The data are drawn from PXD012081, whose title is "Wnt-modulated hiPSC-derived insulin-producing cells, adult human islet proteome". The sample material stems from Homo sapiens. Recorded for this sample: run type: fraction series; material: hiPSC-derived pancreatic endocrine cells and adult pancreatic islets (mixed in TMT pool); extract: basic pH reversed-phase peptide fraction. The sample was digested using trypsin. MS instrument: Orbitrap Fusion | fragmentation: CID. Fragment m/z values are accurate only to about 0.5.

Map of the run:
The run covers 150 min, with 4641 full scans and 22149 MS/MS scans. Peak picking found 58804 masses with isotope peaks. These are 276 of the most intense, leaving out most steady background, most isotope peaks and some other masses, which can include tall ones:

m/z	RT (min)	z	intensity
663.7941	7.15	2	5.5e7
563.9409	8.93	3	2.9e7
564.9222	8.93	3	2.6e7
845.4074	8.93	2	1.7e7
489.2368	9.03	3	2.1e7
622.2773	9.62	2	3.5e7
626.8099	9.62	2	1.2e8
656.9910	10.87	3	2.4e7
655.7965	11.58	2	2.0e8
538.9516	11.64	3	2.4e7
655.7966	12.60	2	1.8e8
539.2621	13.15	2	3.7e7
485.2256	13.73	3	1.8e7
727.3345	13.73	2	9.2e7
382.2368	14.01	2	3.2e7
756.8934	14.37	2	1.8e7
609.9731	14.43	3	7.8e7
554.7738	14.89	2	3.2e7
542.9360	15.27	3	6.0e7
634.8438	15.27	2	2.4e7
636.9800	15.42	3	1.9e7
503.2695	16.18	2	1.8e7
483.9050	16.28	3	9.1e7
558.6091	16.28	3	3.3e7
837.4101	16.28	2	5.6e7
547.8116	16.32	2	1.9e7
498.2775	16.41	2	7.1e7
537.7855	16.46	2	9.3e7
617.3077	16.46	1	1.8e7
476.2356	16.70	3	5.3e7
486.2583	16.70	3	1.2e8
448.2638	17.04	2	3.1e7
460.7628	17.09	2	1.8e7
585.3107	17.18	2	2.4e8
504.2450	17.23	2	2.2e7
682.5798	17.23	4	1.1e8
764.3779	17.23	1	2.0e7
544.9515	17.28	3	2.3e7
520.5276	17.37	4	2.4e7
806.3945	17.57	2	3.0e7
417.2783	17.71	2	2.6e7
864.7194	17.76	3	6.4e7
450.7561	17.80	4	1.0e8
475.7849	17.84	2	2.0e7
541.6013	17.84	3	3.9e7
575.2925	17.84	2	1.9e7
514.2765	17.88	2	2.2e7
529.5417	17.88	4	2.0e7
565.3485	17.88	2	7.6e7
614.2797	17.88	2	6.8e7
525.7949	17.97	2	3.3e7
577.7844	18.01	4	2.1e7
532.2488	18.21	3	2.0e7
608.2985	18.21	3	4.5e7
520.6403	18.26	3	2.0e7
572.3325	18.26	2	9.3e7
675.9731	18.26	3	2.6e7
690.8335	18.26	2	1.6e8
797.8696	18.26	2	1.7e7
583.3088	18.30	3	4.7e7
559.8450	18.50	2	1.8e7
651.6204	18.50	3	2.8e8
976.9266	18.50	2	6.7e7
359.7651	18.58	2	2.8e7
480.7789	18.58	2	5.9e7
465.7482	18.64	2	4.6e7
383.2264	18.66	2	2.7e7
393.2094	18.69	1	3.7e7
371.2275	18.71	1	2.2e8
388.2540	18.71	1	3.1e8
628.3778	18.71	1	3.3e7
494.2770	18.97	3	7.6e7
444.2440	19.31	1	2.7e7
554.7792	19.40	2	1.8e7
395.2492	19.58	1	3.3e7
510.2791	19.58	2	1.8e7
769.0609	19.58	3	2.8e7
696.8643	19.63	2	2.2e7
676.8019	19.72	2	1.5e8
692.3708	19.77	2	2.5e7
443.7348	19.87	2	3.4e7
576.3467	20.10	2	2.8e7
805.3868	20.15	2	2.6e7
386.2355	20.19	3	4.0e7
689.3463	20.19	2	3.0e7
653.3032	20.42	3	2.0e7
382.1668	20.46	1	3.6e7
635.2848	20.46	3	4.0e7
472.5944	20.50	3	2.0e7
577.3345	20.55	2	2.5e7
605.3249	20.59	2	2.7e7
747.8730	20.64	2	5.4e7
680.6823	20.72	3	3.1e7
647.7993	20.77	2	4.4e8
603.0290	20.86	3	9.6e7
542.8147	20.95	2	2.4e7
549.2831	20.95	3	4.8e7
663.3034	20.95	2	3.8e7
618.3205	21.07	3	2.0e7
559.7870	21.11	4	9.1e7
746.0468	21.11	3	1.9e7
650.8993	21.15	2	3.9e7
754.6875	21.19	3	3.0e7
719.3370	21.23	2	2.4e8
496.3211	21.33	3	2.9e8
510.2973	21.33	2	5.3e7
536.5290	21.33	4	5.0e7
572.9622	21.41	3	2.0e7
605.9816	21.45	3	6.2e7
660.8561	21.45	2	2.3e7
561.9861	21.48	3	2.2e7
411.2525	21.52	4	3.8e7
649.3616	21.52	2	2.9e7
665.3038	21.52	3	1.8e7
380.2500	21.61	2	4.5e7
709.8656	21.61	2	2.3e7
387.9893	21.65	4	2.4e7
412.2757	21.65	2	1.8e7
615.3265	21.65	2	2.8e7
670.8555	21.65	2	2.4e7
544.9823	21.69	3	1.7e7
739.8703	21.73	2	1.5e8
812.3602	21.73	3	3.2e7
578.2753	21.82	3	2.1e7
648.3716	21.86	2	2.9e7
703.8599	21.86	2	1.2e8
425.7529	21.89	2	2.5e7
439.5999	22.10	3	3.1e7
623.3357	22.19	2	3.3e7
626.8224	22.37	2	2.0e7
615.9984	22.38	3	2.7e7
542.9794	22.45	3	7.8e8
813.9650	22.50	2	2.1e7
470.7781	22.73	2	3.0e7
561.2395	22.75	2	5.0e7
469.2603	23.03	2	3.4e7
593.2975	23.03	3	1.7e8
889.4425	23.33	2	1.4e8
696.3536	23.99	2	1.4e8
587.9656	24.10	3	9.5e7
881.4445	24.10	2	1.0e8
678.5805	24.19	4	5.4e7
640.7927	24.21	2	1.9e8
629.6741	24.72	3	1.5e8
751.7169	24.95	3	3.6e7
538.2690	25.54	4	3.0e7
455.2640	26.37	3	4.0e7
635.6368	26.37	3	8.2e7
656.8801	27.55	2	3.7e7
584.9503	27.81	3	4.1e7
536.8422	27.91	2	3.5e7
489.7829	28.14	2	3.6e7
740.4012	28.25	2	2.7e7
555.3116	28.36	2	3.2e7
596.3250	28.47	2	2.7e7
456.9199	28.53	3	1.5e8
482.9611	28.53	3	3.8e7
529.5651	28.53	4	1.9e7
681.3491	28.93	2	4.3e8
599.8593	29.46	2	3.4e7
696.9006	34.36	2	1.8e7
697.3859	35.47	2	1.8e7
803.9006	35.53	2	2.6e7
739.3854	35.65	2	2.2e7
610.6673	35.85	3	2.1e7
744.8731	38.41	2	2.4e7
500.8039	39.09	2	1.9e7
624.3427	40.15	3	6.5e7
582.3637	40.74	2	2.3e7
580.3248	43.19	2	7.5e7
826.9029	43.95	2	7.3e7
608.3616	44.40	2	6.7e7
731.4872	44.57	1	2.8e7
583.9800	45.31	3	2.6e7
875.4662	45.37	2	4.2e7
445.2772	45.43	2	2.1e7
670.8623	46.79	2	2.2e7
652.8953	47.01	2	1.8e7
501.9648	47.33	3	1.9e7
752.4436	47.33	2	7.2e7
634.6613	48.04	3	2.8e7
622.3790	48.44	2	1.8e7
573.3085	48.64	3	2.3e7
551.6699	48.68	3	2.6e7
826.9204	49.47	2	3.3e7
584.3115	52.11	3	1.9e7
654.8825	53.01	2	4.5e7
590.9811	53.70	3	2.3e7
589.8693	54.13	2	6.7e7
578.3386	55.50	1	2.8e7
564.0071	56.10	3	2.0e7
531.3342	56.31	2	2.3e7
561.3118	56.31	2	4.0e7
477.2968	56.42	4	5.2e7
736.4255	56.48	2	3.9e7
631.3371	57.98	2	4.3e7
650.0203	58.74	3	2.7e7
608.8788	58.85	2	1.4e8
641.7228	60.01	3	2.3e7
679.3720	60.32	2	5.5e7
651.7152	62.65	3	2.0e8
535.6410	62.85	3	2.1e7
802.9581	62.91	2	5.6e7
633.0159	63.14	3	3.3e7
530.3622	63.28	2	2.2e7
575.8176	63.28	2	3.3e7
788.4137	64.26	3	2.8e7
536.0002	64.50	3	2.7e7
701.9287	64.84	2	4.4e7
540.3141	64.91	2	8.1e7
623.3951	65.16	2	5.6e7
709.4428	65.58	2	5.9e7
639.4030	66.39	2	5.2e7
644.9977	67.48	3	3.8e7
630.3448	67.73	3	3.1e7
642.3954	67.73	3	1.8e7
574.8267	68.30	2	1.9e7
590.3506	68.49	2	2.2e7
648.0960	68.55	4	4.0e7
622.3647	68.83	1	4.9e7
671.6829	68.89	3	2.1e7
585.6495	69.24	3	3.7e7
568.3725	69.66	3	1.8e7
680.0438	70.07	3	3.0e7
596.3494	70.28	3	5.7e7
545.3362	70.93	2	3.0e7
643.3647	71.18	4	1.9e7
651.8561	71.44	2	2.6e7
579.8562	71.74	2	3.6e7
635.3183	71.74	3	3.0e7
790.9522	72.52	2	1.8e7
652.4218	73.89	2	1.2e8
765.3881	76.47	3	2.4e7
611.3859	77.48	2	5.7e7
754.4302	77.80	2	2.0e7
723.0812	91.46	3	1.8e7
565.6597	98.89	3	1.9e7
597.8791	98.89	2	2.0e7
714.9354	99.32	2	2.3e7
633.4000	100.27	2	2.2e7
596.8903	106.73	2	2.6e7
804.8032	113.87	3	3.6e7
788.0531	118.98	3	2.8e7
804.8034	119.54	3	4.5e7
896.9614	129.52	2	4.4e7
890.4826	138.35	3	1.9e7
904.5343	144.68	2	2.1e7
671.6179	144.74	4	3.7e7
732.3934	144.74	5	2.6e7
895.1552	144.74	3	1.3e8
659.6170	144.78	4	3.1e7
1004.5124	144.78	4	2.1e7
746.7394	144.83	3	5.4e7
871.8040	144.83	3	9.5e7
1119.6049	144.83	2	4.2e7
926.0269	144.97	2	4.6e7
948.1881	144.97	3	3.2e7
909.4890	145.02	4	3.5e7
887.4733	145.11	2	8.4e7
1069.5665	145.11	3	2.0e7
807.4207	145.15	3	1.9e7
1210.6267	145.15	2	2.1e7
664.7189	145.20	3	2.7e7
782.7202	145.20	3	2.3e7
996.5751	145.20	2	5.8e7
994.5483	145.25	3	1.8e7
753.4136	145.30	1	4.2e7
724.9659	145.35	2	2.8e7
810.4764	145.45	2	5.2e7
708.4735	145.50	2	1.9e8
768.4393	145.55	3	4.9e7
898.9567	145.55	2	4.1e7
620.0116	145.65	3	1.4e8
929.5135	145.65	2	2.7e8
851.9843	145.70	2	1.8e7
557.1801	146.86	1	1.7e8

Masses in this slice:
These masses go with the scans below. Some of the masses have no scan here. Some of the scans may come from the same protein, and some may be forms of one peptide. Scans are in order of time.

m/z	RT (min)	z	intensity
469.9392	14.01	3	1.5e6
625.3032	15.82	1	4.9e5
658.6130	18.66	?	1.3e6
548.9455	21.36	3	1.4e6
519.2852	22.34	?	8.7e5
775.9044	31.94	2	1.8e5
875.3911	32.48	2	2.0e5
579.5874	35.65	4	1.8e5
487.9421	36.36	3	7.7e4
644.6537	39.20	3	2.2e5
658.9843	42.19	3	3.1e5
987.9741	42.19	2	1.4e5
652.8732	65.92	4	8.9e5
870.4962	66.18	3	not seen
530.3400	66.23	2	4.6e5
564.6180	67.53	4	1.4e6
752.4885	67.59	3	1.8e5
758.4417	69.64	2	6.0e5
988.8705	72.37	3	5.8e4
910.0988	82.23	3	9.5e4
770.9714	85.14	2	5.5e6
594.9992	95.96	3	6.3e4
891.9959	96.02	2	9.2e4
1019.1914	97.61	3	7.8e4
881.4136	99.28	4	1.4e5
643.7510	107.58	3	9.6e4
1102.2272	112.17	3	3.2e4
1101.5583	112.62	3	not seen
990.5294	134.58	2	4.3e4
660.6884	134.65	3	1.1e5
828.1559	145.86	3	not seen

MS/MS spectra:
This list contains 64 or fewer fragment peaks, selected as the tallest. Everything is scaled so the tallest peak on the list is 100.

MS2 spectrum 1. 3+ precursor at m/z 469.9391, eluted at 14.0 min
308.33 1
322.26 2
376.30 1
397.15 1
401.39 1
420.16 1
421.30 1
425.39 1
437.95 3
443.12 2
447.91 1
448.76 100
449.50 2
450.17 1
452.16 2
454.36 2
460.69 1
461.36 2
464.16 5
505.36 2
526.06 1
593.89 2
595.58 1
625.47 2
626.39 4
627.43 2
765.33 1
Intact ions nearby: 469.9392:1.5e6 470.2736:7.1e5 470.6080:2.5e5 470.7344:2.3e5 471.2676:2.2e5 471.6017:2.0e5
Peptide: (tmt)-RQELM(ox)EK(tmt)
Estimated confidence: 0.90
Protein: A-kinase anchor protein 8 (AKAP8, O43823)
Peak assignments: 625.47 b3-H2O, 626.39 b3-NH3, 464.16 precursor-H2O+++, 627.43 b3-NH3 iso1

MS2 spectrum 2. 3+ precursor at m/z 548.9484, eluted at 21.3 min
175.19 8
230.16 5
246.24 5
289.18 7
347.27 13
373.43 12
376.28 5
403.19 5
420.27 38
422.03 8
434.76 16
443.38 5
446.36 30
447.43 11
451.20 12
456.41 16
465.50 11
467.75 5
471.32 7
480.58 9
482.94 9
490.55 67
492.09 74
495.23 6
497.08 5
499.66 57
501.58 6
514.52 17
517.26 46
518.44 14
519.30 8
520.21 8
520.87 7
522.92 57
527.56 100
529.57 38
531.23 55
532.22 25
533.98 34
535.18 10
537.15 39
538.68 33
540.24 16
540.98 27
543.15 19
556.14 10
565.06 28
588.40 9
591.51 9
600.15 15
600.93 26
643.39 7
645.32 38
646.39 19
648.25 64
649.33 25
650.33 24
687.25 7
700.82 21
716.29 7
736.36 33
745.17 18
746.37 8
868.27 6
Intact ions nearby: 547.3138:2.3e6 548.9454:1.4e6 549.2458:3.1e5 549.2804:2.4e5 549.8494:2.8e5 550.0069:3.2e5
Peptide: (tmt)-EC(cam)EPPSAGAAVTAR
Estimated confidence: 0.90
Protein: Endoplasmic reticulum junction formation protein lunapark (LNPK, Q9C0E8)
Peak assignments: 175.19 y1, 246.24 y2, 347.27 y3, 446.36 y4, 517.26 y5, 588.40 y6, 645.32 y7, 716.29 y8, 451.20 y10++, 499.66 y11++, 648.25 b3, 745.17 b4, 529.57 b8++, 565.06 b9++, 600.15 b10++, 700.82 b12++, 736.36 b13++, 543.15 precursor-H2O+++, 447.43 y4 iso1, 518.44 y5 iso1, 646.39 y7 iso1, 649.33 b3 iso1

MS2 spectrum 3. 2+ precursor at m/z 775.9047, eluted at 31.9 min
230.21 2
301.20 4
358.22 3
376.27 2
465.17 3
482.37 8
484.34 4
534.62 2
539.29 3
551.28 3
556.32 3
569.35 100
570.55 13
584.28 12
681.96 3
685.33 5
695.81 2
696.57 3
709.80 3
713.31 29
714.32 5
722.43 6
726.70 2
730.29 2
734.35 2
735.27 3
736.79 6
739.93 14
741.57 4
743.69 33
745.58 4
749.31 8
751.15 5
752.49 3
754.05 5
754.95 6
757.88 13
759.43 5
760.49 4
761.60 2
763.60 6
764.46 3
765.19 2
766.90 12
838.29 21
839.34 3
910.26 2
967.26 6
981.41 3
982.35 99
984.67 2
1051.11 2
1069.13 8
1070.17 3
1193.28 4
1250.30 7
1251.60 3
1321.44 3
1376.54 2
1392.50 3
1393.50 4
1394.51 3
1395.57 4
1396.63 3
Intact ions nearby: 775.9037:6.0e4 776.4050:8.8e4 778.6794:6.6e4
Peptide: (tmt)-AGPEEPGDSPPLR
Estimated confidence: 0.99
Protein: Sterol regulatory element-binding protein cleavage-activating protein (SCAP, Q12770)
Peak assignments: 482.37 y4, 569.35 y5, 838.29 y8, 967.26 y9, 301.20 b1, 358.22 b2, 584.28 b4, 713.31 b5, 982.35 b8, 1376.54 b12, 465.17 y4-NH3, 551.28 y5-H2O, 556.32 a4, 685.33 a5, 766.90 precursor-H2O++, 570.55 y5 iso1, 714.32 b5 iso1

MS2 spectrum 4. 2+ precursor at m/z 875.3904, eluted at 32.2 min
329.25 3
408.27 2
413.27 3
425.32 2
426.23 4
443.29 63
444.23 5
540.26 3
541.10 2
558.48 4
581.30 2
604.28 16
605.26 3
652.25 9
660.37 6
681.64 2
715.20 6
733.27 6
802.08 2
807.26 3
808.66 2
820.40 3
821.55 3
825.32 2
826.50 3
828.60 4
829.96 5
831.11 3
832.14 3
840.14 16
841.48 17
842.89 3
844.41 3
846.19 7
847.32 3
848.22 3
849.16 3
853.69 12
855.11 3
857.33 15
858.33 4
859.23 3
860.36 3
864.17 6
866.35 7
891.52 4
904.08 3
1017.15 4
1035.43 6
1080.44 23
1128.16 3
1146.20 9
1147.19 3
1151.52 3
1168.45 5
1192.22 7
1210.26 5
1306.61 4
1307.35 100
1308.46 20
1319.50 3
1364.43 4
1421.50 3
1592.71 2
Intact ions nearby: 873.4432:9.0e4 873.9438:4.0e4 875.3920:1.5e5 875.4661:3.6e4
Peptide: (tmt)-VC(cam)DELGC(cam)EN(deam)GPGGR
Estimated confidence: 0.98
Protein: ATP-dependent RNA helicase DHX29 (DHX29, Q7Z478)
Peak assignments: 443.29 y5, 904.08 y9, 1017.15 y10, 1146.20 y11, 1421.50 y13, 329.25 b1, 604.28 b3, 733.27 b4, 846.19 b5, 1192.22 b8, 1307.35 b9, 1364.43 b10, 1128.16 y11-H2O, 715.20 b4-H2O, 866.35 precursor-H2O++, 444.23 y5 iso1, 605.26 b3 iso1, 1147.19 y11 iso1, 1308.46 b9 iso1

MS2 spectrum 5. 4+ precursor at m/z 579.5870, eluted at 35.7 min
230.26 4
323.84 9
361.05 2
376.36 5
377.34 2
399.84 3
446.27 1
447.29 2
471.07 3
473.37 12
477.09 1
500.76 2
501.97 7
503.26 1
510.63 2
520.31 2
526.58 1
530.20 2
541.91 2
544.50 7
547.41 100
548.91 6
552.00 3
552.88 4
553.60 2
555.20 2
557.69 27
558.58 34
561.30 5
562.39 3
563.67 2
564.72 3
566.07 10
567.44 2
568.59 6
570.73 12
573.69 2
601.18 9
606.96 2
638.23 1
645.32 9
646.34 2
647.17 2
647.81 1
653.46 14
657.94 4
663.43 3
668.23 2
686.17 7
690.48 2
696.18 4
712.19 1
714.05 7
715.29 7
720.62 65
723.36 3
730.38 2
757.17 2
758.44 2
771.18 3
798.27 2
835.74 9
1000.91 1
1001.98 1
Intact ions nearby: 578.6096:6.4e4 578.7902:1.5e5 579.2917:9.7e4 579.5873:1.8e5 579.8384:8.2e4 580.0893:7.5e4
Peptide: (tmt)-ENGDK(tmt)IPITNENRK(tmt)
Estimated confidence: 0.99
Protein: Ubiquitin-protein ligase E3A (UBE3A, Q05086)
Peak assignments: 376.36 y1, 323.84 y3++, 601.18 y8++, 653.46 y13+++, 473.37 b2, 645.32 b4, 501.97 b5++, 558.58 b6++, 663.43 b8++, 714.05 b9++, 771.18 b10++, 835.74 b11++, 758.44 y4-NH3, 377.34 y1 iso1, 646.34 b4 iso1

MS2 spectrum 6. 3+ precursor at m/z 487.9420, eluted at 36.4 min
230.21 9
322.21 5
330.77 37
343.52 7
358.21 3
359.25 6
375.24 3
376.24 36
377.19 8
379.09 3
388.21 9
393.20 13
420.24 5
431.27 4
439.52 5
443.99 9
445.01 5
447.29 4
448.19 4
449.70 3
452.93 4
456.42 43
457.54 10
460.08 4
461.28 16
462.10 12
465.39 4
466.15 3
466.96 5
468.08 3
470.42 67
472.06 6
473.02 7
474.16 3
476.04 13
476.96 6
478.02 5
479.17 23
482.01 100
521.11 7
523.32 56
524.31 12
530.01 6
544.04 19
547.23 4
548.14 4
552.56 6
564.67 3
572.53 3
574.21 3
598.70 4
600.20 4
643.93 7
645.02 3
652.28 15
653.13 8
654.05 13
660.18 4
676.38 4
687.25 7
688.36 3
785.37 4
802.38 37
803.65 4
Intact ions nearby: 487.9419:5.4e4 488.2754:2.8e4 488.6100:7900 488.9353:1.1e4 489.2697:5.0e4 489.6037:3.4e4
Peptide: (tmt)-EQLSDHFK(tmt)
Estimated confidence: 0.99
Protein: Annexin A10 (ANXA10, Q9UJ72)
Peak assignments: 376.24 y1, 523.32 y2, 330.77 y3++, 388.21 y4++, 600.20 b3, 687.25 b4, 802.38 b5, 470.42 b6++, 544.04 b7++, 461.28 b6-H2O++, 482.01 precursor-H2O+++, 377.19 y1 iso1, 524.31 y2 iso1, 688.36 b4 iso1

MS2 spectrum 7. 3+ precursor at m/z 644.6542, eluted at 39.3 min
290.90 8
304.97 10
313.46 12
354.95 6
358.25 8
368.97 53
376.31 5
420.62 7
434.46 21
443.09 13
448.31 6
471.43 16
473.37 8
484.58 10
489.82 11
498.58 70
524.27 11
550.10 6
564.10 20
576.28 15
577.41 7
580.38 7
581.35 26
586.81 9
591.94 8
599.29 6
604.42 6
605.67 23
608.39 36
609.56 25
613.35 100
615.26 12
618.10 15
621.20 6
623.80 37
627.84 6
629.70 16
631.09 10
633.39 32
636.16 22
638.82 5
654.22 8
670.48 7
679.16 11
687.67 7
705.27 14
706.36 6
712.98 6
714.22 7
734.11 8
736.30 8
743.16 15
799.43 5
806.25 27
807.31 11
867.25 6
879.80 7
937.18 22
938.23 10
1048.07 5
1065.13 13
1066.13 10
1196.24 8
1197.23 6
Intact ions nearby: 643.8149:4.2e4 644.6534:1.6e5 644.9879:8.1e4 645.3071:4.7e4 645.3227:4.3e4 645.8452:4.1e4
Peptide: (tmt)-QIHQMQMTEQIC(cam)R
Estimated confidence: 0.99
Protein: Sal-like protein 2 (SALL2, Q9Y467)
Peak assignments: 448.31 y3, 576.28 y4, 705.27 y5, 806.25 y6, 937.18 y7, 358.25 b1, 471.43 b2, 608.39 b3, 304.97 b3++, 736.30 b4, 368.97 b4++, 867.25 b5, 434.46 b5++, 498.58 b6++, 564.10 b7++, 679.16 b9++, 743.16 b10++, 799.43 b11++, 524.27 y8-H2O++, 580.38 a3, 638.82 precursor-H2O+++, 577.41 y4 iso1, 706.36 y5 iso1, 807.31 y6 iso1, 938.23 y7 iso1

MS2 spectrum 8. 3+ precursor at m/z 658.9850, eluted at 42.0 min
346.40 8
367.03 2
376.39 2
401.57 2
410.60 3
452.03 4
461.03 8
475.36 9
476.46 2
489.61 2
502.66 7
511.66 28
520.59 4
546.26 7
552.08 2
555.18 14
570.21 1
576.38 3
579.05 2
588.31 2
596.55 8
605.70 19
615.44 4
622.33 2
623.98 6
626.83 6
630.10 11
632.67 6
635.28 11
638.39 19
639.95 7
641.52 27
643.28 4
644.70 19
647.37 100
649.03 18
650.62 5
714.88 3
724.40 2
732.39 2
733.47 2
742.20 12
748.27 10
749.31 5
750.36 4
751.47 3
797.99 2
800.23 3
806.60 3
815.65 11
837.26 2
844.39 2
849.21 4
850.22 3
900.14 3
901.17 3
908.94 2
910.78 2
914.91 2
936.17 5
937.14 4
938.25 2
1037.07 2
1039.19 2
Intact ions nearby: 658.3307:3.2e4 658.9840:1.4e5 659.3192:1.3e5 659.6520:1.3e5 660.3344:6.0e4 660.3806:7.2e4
Peptide: (tmt)-AAGFSSSTTSTSWEGNR
Estimated confidence: 0.99
Protein: ATP-dependent RNA helicase DHX29 (DHX29, Q7Z478)
Peak assignments: 346.40 y3, 475.36 y4, 748.27 y6, 576.38 b4, 815.65 b14++, 511.66 b9-H2O++, 555.18 b10-H2O++, 605.70 b11-H2O++, 649.03 b12-H2O++, 742.20 b13-H2O++, 476.46 y4 iso1, 749.31 y6 iso1

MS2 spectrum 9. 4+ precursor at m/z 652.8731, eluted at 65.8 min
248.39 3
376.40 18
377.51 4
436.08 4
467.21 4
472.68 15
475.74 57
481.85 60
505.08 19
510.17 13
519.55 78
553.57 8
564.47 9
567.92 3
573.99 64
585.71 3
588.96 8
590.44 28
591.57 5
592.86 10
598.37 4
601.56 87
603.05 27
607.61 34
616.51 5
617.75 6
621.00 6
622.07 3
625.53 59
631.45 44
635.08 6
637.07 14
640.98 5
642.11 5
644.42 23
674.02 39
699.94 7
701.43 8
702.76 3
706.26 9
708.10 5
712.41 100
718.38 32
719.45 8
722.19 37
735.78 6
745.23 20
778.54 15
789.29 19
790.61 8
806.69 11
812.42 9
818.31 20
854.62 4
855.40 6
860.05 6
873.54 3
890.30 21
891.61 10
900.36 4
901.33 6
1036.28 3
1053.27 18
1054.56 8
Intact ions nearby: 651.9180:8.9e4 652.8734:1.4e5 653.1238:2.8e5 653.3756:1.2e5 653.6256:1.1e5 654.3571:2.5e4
Peptide: (tmt)-K(tmt)GSYNPVTHIYTAQDVK(tmt)
Estimated confidence: 0.99
Protein: Beta-hexosaminidase subunit alpha (HEXA, P06865)
Peak assignments: 376.40 y1, 590.44 y3, 718.38 y4, 789.29 y5, 890.30 y6, 702.76 y10++, 644.42 b2, 505.08 b5++, 553.57 b6++, 603.05 b7++, 722.19 b9++, 481.85 b9+++, 778.54 b10++, 519.55 b10+++, 860.05 b11++, 573.99 b11+++, 607.61 b12+++, 674.02 b14+++, 712.41 b15+++, 745.23 b16+++, 701.43 y4-NH3, 873.54 y6-NH3, 616.51 a2, 377.51 y1 iso1, 591.57 y3 iso1, 719.45 y4 iso1

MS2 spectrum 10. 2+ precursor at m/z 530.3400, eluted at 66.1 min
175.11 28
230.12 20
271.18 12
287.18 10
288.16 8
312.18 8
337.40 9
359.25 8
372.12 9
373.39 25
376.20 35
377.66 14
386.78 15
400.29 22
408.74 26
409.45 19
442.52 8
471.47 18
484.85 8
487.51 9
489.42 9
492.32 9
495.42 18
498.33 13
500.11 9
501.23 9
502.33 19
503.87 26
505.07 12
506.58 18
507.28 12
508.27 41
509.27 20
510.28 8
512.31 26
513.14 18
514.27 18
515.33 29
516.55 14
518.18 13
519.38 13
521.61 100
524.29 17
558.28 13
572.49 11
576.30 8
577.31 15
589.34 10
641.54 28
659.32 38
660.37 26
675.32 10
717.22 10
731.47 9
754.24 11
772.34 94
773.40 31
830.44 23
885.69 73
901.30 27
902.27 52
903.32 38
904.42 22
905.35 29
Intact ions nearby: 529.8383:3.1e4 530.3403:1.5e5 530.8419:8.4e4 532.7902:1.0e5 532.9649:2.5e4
Peptide: (tmt)-GLASTLLR
Estimated confidence: 0.98
Protein: Mitochondrial basic amino acids transporter (SLC25A29, Q8N8R3)
Peak assignments: 175.11 y1, 288.16 y2, 502.33 y4, 589.34 y5, 660.37 y6, 287.18 b1, 400.29 b2, 558.28 b4, 659.32 b5, 772.34 b6, 885.69 b7, 271.18 y2-NH3, 521.61 precursor-H2O++

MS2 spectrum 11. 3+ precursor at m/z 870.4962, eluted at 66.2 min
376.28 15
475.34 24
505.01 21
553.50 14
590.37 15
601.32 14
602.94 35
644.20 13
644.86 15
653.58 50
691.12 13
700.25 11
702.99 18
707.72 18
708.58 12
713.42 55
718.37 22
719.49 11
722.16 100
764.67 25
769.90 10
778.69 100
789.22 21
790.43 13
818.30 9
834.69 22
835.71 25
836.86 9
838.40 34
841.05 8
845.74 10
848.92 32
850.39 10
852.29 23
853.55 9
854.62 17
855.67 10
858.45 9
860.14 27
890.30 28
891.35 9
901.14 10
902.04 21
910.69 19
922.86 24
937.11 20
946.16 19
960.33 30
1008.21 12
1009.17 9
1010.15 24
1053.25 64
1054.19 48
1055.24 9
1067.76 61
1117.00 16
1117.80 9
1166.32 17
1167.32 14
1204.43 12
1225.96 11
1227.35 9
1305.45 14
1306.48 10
Peptide: (tmt)-K(tmt)GSYNPVTHIYTAQDVK(tmt) at M+1
Estimated confidence: 0.99
Protein: Beta-hexosaminidase subunit alpha (HEXA, P06865)
Peak assignments: 376.28 y1, 475.34 y2, 590.37 y3, 718.37 y4, 789.22 y5, 890.30 y6, 1053.25 y7, 1166.32 y8, 702.99 y10++, 1008.21 b5, 1204.43 b7, 602.94 b7++, 1305.45 b8, 653.58 b8++, 722.16 b9++, 778.69 b10++, 860.14 b11++, 910.69 b12++, 946.16 b13++, 1010.15 b14++, 1067.76 b15++, 1117.00 b16++, 700.25 y4-H2O, 848.92 y13-H2O++, 644.20 b2 or b8-H2O++, 719.49 y4 iso1, 891.35 y6 iso1, 1009.17 b5 iso1, 1054.19 y7 iso1, 1167.32 y8 iso1, 1306.48 b8 iso1

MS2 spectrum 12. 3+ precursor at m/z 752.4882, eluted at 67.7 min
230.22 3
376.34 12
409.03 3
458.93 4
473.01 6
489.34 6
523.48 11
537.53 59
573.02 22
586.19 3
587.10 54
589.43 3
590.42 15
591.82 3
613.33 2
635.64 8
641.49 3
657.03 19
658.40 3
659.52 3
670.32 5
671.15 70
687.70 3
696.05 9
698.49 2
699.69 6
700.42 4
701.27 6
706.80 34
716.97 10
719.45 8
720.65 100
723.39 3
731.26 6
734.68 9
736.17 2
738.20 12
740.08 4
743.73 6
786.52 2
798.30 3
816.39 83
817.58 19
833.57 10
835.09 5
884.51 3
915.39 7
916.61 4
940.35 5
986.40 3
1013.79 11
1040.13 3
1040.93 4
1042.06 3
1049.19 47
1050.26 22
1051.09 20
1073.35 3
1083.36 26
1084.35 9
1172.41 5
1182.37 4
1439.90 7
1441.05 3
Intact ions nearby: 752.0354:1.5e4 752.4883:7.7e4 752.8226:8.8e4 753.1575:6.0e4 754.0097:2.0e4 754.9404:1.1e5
Peptide: (tmt)-K(tmt)K(tmt)EVPAVPETLK(tmt)
Estimated confidence: 0.99
Protein: Large ribosomal subunit protein uL30 (RPL7, P18124)
Peak assignments: 376.34 y1, 489.34 y2, 590.42 y3, 719.45 y4, 816.39 y5, 915.39 y6, 986.40 y7, 1083.36 y8, 591.82 y9++, 835.09 y11++, 473.01 b2++, 537.53 b3++, 587.10 b4++, 671.15 b6++, 1439.90 b7, 720.65 b7++, 833.57 b9++, 817.58 y5 iso1, 1084.35 y8 iso1, 1441.05 b7 iso1

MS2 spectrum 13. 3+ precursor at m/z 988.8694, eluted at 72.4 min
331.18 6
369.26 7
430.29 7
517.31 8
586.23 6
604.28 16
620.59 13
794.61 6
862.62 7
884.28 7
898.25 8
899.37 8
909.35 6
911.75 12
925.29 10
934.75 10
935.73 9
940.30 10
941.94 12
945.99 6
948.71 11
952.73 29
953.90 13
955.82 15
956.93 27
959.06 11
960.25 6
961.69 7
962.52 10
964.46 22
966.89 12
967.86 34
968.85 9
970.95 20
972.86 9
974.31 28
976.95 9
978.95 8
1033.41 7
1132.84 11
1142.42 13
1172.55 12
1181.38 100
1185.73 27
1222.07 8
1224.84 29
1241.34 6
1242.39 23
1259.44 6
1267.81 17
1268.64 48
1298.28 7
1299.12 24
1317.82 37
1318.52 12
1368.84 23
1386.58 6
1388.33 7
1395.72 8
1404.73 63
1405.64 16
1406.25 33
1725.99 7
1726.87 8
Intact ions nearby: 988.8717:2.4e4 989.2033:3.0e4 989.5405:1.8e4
Peptide: (tmt)-TVSSPPTSPRPGSAATVSASTSNIIPPR
Estimated confidence: 0.99
Protein: Signal recognition particle subunit SRP72 (SRP72, O76094)
Peak assignments: 369.26 y3, 1142.42 y11, 1725.99 y18, 941.94 y19++, 1033.41 y21++, 1132.84 y23++, 1181.38 y24++, 1224.84 y25++, 1268.64 y26++, 1317.82 y27++, 331.18 b1, 430.29 b2, 517.31 b3, 604.28 b4, 620.59 b10++, 862.62 b16++, 955.82 b18++, 1185.73 b23++, 1242.39 b24++, 1299.12 b25++, 586.23 b4-H2O, 1395.72 b27++ or y14-H2O, 1726.87 y18 iso1

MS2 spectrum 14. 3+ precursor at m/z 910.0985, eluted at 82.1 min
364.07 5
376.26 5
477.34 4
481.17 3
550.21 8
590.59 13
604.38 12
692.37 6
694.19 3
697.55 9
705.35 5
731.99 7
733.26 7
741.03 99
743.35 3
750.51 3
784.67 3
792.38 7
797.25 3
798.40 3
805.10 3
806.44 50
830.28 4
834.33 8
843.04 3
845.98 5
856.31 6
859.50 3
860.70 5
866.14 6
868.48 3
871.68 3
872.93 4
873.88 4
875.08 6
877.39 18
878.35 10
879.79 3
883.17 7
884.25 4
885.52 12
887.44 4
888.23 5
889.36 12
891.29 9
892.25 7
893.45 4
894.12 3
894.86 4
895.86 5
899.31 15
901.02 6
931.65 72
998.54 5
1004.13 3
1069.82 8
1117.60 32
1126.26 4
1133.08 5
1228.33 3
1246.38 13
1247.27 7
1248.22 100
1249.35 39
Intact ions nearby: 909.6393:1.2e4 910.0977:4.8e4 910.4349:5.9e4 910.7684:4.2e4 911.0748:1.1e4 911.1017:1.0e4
Peptide: (tmt)-VC(cam)DEPSSEDPHEWPEDITK(tmt)
Estimated confidence: 0.99
Protein: Inactive rhomboid protein 1 (RHBDF1, Q96CC6)
Peak assignments: 376.26 y1, 477.34 y2, 590.59 y3, 834.33 y5, 931.65 y6, 1117.60 y7, 1246.38 y8, 692.37 y9++, 741.03 y10++, 798.40 y11++, 998.54 y15++, 604.38 b3, 733.26 b4, 830.28 b5, 1248.22 b9, 806.44 b12++, 889.36 a6, 899.31 b13++ or b6-H2O, 1247.27 y8 iso1, 1249.35 b9 iso1

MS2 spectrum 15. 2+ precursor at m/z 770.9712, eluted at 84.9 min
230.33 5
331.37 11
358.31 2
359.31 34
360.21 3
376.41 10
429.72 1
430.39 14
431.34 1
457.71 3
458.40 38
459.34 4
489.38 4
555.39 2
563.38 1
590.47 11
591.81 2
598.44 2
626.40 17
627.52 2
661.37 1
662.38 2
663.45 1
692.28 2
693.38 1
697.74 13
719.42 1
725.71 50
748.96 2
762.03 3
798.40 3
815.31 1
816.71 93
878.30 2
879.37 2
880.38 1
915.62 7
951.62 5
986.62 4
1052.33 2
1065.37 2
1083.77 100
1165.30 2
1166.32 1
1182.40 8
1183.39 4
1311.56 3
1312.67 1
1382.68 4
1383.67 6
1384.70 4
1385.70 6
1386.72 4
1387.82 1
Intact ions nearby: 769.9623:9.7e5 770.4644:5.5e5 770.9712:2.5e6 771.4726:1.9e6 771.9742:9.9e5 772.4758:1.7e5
Against scan 12, this peptide measures about 714.51 Da lighter. Recurring here: scan 12's y1, y2, y3, y5, y6, y7 and y8. Shifted by that mass: scan 12's b7 to 725.71 (b5 here).
Peptide: (tmt)-EVPAVPETLK(tmt)
Estimated confidence: 0.99
Protein: Large ribosomal subunit protein uL30 (RPL7, P18124)
Peak assignments: 376.41 y1, 489.38 y2, 590.47 y3, 816.71 y5, 915.62 y6, 986.62 y7, 1083.77 y8, 359.31 b1, 458.40 b2, 555.39 b3, 626.40 b4, 725.71 b5, 951.62 b7, 358.31 y1-H2O, 331.37 a1, 430.39 a2, 598.44 a4, 762.03 precursor-H2O++, 360.21 b1 iso1, 459.34 b2 iso1, 627.52 b4 iso1

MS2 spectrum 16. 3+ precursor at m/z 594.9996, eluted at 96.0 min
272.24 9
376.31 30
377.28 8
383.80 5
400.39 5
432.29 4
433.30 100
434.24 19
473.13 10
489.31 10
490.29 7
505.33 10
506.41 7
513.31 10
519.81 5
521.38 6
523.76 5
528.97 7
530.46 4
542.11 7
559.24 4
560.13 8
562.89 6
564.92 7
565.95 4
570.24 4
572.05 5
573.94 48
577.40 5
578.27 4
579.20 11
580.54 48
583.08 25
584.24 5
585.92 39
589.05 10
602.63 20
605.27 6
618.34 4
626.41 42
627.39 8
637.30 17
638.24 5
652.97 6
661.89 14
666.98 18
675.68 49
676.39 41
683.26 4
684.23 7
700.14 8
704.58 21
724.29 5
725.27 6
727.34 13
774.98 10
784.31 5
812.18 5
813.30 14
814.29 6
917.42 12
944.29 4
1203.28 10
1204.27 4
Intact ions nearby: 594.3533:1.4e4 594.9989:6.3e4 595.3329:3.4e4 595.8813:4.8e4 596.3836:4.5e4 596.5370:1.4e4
Peptide: (tmt)-AVLITGC(cam)DSGFGK(tmt)
Estimated confidence: 0.99
Protein: 11-beta-hydroxysteroid dehydrogenase type 2 (HSD11B2, P80365)
Peak assignments: 376.31 y1, 433.30 y2, 580.54 y3, 637.30 y4, 724.29 y5, 528.97 y8++, 579.20 y9++, 400.39 b2, 513.31 b3, 626.41 b4, 727.34 b5, 473.13 b7++, 530.46 b8++, 573.94 b9++, 602.63 b10++, 675.68 b11++, 704.58 b12++, 666.98 b11-H2O++, 589.05 precursor-H2O+++, 377.28 y1 iso1, 434.24 y2 iso1, 627.39 b4 iso1, 638.24 y4 iso1

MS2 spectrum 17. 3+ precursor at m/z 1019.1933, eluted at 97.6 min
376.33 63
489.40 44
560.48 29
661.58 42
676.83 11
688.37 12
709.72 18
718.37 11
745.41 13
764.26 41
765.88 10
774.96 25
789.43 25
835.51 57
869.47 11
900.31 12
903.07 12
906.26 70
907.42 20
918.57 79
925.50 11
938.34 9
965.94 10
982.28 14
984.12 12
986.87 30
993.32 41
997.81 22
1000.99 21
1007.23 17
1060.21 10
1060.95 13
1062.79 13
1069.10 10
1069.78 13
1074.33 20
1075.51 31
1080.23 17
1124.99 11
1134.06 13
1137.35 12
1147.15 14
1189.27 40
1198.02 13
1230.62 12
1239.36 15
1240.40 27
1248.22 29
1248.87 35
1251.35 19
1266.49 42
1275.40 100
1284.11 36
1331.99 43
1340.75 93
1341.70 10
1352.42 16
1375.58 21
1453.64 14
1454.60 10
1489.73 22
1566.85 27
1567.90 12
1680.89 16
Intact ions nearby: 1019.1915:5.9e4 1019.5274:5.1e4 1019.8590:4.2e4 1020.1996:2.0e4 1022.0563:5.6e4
Peptide: (tmt)-NFSSVAASSGNTTLNGEDGVEQTAIK(tmt)
Estimated confidence: 0.99
Protein: Zinc finger MIZ domain-containing protein 1 (ZMIZ1, Q9ULJ6)
Peak assignments: 376.33 y1, 489.40 y2, 560.48 y3, 661.58 y4, 789.43 y5, 918.57 y6, 1375.58 y11, 688.37 y11++, 1489.73 y12, 745.41 y12++, 903.07 y15++, 1075.51 y19++, 764.26 b5, 835.51 b6, 993.32 b8, 1453.64 b13, 1566.85 b14, 1680.89 b15, 869.47 b16++, 1069.78 b20++, 1134.06 b21++, 1198.02 b22++, 1248.87 b23++, 1284.11 b24++, 1340.75 b25++, 718.37 b13-H2O++, 774.96 b14-H2O++, 1189.27 b22-H2O++, 1275.40 b24-H2O++, 1331.99 b25-H2O++, 1454.60 b13 iso1, 1567.90 b14 iso1

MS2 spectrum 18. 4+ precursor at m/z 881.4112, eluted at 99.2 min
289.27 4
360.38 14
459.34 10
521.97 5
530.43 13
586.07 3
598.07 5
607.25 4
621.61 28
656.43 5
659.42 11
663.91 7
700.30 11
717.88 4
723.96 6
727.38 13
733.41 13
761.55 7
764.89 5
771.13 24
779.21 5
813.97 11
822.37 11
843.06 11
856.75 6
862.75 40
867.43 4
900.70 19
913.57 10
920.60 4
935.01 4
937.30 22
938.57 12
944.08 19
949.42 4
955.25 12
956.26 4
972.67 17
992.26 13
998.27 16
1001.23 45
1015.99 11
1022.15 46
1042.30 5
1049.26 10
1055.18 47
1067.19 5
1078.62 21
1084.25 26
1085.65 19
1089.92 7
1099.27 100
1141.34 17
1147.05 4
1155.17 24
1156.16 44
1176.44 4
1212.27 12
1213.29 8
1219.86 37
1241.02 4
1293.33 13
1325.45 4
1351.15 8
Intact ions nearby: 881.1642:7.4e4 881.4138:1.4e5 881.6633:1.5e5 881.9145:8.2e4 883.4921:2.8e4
Peptide: (tmt)-AEPEAGEEQAGDDRDSGGPVLQFDYEAVANR at M+1
Estimated confidence: 0.40
Other contenders: (tmt)-AEPEAGEEQAGDDRDSGGPVLQ(deam)FDYEAVANR (prob. 0.30); (tmt)-AEPEAGEEQ(deam)AGDDRDSGGPVLQFDYEAVANR (prob. 0.10); anything else (prob. 0.20)
Protein: Ribosomal RNA processing protein 1 homolog A (RRP1, P56182), if the peptide is right
Peak assignments, taking the likeliest candidate: 289.27 y2, 360.38 y3, 459.34 y4, 530.43 y5, 659.42 y6, 822.37 y7, 937.30 y8, 1325.45 y11, 761.55 y13++, 1055.18 y19++, 1141.34 y21++, 1176.44 y22++, 656.43 b4, 727.38 b5, 1042.30 b8, 843.06 b14++, 900.70 b15++, 944.08 b16++, 972.67 b17++, 1001.23 b18++, 1099.27 b20++, 1219.86 b22++, 1293.33 b23++, 935.01 b16-H2O++, 913.57 b7 or y25+++

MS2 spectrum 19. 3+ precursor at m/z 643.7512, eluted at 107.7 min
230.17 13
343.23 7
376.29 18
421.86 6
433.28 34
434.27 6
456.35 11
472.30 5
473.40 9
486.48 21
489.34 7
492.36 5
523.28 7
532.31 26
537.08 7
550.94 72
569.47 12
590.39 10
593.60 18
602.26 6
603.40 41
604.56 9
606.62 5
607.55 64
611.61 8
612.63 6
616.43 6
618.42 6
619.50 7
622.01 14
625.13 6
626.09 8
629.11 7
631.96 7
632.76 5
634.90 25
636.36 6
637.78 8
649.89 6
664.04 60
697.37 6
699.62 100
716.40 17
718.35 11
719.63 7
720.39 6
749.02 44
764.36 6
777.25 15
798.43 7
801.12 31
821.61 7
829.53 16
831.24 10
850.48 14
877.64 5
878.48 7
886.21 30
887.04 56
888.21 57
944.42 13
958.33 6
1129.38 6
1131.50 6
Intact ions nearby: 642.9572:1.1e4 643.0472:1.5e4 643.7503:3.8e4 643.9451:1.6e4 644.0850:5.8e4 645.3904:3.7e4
Peptide: (tmt)-VGVK(tmt)EELLAVGK(tmt)
Estimated confidence: 0.99
Protein: Proliferation marker protein Ki-67 (MKI67, P46013)
Peak assignments: 376.29 y1, 433.28 y2, 532.31 y3, 603.40 y4, 716.40 y5, 829.53 y6, 801.12 y11++, 421.86 b4++, 486.48 b5++, 550.94 b6++, 607.55 b7++, 664.04 b8++, 699.62 b9++, 749.02 b10++, 637.78 precursor-H2O+++, 434.27 y2 iso1, 604.56 y4 iso1

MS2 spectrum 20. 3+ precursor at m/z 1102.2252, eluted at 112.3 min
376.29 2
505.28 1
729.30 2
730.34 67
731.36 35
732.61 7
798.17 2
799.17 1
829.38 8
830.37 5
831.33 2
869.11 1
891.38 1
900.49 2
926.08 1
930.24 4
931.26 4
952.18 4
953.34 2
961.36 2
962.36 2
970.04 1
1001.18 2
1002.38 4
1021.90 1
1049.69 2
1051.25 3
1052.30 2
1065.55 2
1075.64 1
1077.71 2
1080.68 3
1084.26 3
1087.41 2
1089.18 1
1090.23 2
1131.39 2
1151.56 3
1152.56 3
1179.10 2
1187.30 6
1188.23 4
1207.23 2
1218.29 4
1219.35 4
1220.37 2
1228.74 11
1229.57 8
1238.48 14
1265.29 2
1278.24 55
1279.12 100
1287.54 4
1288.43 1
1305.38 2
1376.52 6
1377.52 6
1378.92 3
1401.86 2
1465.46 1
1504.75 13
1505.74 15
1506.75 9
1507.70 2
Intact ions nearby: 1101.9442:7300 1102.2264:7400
Peptide: (tmt)-IGTETTEGAESAQPEAEELEATVPQEK(tmt) at M+2
Estimated confidence: 0.95
Protein: Amphiphysin (AMPH, P49418)
Peak assignments: 730.34 y4, 829.38 y5, 1401.86 y24++, 1376.52 b12, 1504.75 b13, 1151.56 b20++, 1187.30 b21++, 1228.74 b22-H2O++, 1278.24 b23-H2O++, 830.37 y5 iso1, 1377.52 b12 iso1, 1505.74 b13 iso1

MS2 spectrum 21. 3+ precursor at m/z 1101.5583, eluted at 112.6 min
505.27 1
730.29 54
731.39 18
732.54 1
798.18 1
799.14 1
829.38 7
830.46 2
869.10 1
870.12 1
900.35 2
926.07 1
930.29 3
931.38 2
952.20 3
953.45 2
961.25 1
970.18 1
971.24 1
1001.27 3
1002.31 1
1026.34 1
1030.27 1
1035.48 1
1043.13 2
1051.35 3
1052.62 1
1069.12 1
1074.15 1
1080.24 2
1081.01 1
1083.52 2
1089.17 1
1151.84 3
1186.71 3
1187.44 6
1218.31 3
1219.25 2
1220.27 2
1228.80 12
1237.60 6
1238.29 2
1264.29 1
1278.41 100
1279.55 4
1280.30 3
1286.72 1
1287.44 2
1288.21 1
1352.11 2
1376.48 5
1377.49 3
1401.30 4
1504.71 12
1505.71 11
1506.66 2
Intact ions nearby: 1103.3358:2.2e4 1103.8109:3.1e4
Peptide: (tmt)-IGTETTEGAESAQPEAEELEATVPQEK(tmt)
Estimated confidence: 0.90
Protein: Amphiphysin (AMPH, P49418)
Peak assignments: 730.29 y4, 829.38 y5, 930.29 y6, 1218.31 b10, 1376.48 b12, 1504.71 b13, 1237.60 b22++, 1228.80 b22-H2O++, 830.46 y5 iso1, 931.38 y6 iso1, 1219.25 b10 iso1, 1377.49 b12 iso1, 1505.71 b13 iso1

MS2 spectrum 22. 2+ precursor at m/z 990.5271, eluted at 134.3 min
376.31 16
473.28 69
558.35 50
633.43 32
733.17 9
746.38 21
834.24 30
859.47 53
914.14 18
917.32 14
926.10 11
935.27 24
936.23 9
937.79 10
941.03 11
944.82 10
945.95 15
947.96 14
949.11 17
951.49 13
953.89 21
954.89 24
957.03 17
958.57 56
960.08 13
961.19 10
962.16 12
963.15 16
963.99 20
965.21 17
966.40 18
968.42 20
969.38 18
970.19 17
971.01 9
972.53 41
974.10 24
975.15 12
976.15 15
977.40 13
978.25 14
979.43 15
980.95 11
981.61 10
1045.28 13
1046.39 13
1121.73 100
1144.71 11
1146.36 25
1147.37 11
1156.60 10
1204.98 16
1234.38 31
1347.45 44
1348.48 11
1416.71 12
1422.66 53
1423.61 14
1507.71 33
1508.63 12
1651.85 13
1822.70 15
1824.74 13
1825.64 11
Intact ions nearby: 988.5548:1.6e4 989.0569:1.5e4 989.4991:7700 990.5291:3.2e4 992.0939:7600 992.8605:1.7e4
Peptide: (tmt)-VNDFETADILC(cam)PK(tmt)
Estimated confidence: 0.99
Protein: Kinetochore protein Nuf2 (NUF2, Q9BZD4)
Peak assignments: 376.31 y1, 473.28 y2, 633.43 y3, 746.38 y4, 859.47 y5, 1045.28 y7, 1146.36 y8, 1422.66 y10, 1651.85 y12, 558.35 b3, 834.24 b5, 935.27 b6, 1121.73 b8, 1234.38 b9, 1347.45 b10, 1507.71 b11, 917.32 b6-H2O, 981.61 precursor-H2O++, 936.23 b6 iso1, 1147.37 y8 iso1, 1348.48 b10 iso1, 1423.61 y10 iso1, 1508.63 b11 iso1

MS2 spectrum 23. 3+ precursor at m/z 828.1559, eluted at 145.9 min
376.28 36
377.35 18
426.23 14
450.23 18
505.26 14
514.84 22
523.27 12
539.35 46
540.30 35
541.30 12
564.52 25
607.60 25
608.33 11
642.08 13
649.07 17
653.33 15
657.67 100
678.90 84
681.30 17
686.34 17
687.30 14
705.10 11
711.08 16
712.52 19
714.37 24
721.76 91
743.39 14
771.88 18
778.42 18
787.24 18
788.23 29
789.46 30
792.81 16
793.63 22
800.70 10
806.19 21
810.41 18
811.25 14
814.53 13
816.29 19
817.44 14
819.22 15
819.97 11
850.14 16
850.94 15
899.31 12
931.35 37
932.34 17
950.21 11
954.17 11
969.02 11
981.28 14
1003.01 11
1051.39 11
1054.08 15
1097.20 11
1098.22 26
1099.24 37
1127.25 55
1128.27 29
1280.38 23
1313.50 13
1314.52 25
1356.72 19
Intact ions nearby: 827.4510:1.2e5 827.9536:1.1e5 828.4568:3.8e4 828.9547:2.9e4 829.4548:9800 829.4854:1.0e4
Peptide: (tmt)-APPSVFAEVPQAQPVLVFK(tmt)
Estimated confidence: 0.40
Other contenders: anything else (prob. 0.60)
Protein: Aspartate aminotransferase, cytoplasmic (GOT1, P17174), if the peptide is right
Peak assignments: 376.28 y1, 523.27 y2, 931.35 y6, 678.90 y10++, 792.81 y12++, 681.30 b5, 899.31 b7, 1127.25 b9, 712.52 b12++, 1054.08 b18++, 932.34 y6 iso1, 1128.27 b9 iso1

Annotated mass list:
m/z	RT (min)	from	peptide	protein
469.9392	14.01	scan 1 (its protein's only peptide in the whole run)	(tmt)-RQELM(ox)EK(tmt)	AKAP8 (rests on one peptide)
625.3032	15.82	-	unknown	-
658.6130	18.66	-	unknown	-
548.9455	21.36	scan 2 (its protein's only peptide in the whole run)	(tmt)-EC(cam)EPPSAGAAVTAR	LNPK (rests on one peptide)
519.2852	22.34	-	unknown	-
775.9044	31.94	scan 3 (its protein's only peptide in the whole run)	(tmt)-AGPEEPGDSPPLR	SCAP (rests on one peptide)
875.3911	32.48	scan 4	(tmt)-VC(cam)DELGC(cam)EN(deam)GPGGR	DHX29
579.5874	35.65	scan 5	(tmt)-ENGDK(tmt)IPITNENRK(tmt)	UBE3A
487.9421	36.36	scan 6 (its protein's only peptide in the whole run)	(tmt)-EQLSDHFK(tmt)	ANXA10 (rests on one peptide)
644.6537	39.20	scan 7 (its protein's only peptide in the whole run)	(tmt)-QIHQMQMTEQIC(cam)R	SALL2 (rests on one peptide)
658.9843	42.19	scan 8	(tmt)-AAGFSSSTTSTSWEGNR	DHX29
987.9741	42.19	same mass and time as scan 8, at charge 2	(tmt)-AAGFSSSTTSTSWEGNR	DHX29
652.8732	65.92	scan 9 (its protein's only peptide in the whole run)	(tmt)-K(tmt)GSYNPVTHIYTAQDVK(tmt)	HEXA (rests on one peptide)
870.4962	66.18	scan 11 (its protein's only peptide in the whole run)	(tmt)-K(tmt)GSYNPVTHIYTAQDVK(tmt) at M+1	HEXA (rests on one peptide)
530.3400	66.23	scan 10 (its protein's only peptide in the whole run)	(tmt)-GLASTLLR	SLC25A29 (rests on one peptide)
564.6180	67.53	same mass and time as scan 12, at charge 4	(tmt)-K(tmt)K(tmt)EVPAVPETLK(tmt)	RPL7
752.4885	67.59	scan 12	(tmt)-K(tmt)K(tmt)EVPAVPETLK(tmt)	RPL7
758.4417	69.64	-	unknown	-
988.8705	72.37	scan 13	(tmt)-TVSSPPTSPRPGSAATVSASTSNIIPPR	SRP72
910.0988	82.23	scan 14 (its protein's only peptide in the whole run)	(tmt)-VC(cam)DEPSSEDPHEWPEDITK(tmt)	RHBDF1 (rests on one peptide)
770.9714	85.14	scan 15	(tmt)-EVPAVPETLK(tmt)	RPL7
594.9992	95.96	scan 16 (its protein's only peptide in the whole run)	(tmt)-AVLITGC(cam)DSGFGK(tmt)	HSD11B2 (rests on one peptide)
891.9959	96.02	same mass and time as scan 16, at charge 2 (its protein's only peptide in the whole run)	(tmt)-AVLITGC(cam)DSGFGK(tmt)	HSD11B2 (rests on one peptide)
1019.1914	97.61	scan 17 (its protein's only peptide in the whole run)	(tmt)-NFSSVAASSGNTTLNGEDGVEQTAIK(tmt)	ZMIZ1 (rests on one peptide)
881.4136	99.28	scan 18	(tmt)-AEPEAGEEQAGDDRDSGGPVLQFDYEAVANR at M+1 (only a guess)	RRP1, if the peptide is right
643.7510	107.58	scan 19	(tmt)-VGVK(tmt)EELLAVGK(tmt)	MKI67
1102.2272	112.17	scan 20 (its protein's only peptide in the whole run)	(tmt)-IGTETTEGAESAQPEAEELEATVPQEK(tmt) at M+2	AMPH (rests on one peptide)
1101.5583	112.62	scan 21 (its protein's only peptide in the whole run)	(tmt)-IGTETTEGAESAQPEAEELEATVPQEK(tmt)	AMPH (rests on one peptide)
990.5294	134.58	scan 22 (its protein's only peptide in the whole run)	(tmt)-VNDFETADILC(cam)PK(tmt)	NUF2 (rests on one peptide)
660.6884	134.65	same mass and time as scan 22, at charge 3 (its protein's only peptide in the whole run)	(tmt)-VNDFETADILC(cam)PK(tmt)	NUF2 (rests on one peptide)
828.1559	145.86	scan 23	(tmt)-APPSVFAEVPQAQPVLVFK(tmt) (only a guess)	GOT1, if the peptide is right

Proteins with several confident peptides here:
- Scans 4 and 8: 2 peptides of ATP-dependent RNA helicase DHX29 (DHX29, Q7Z478). These scans cover residues 642-655 and 1187-1203 of its 1369 residues.
- Scans 12 and 15: 2 peptides of Large ribosomal subunit protein uL30 (RPL7, P18124). These scans cover residues 8-19 of its 248 residues.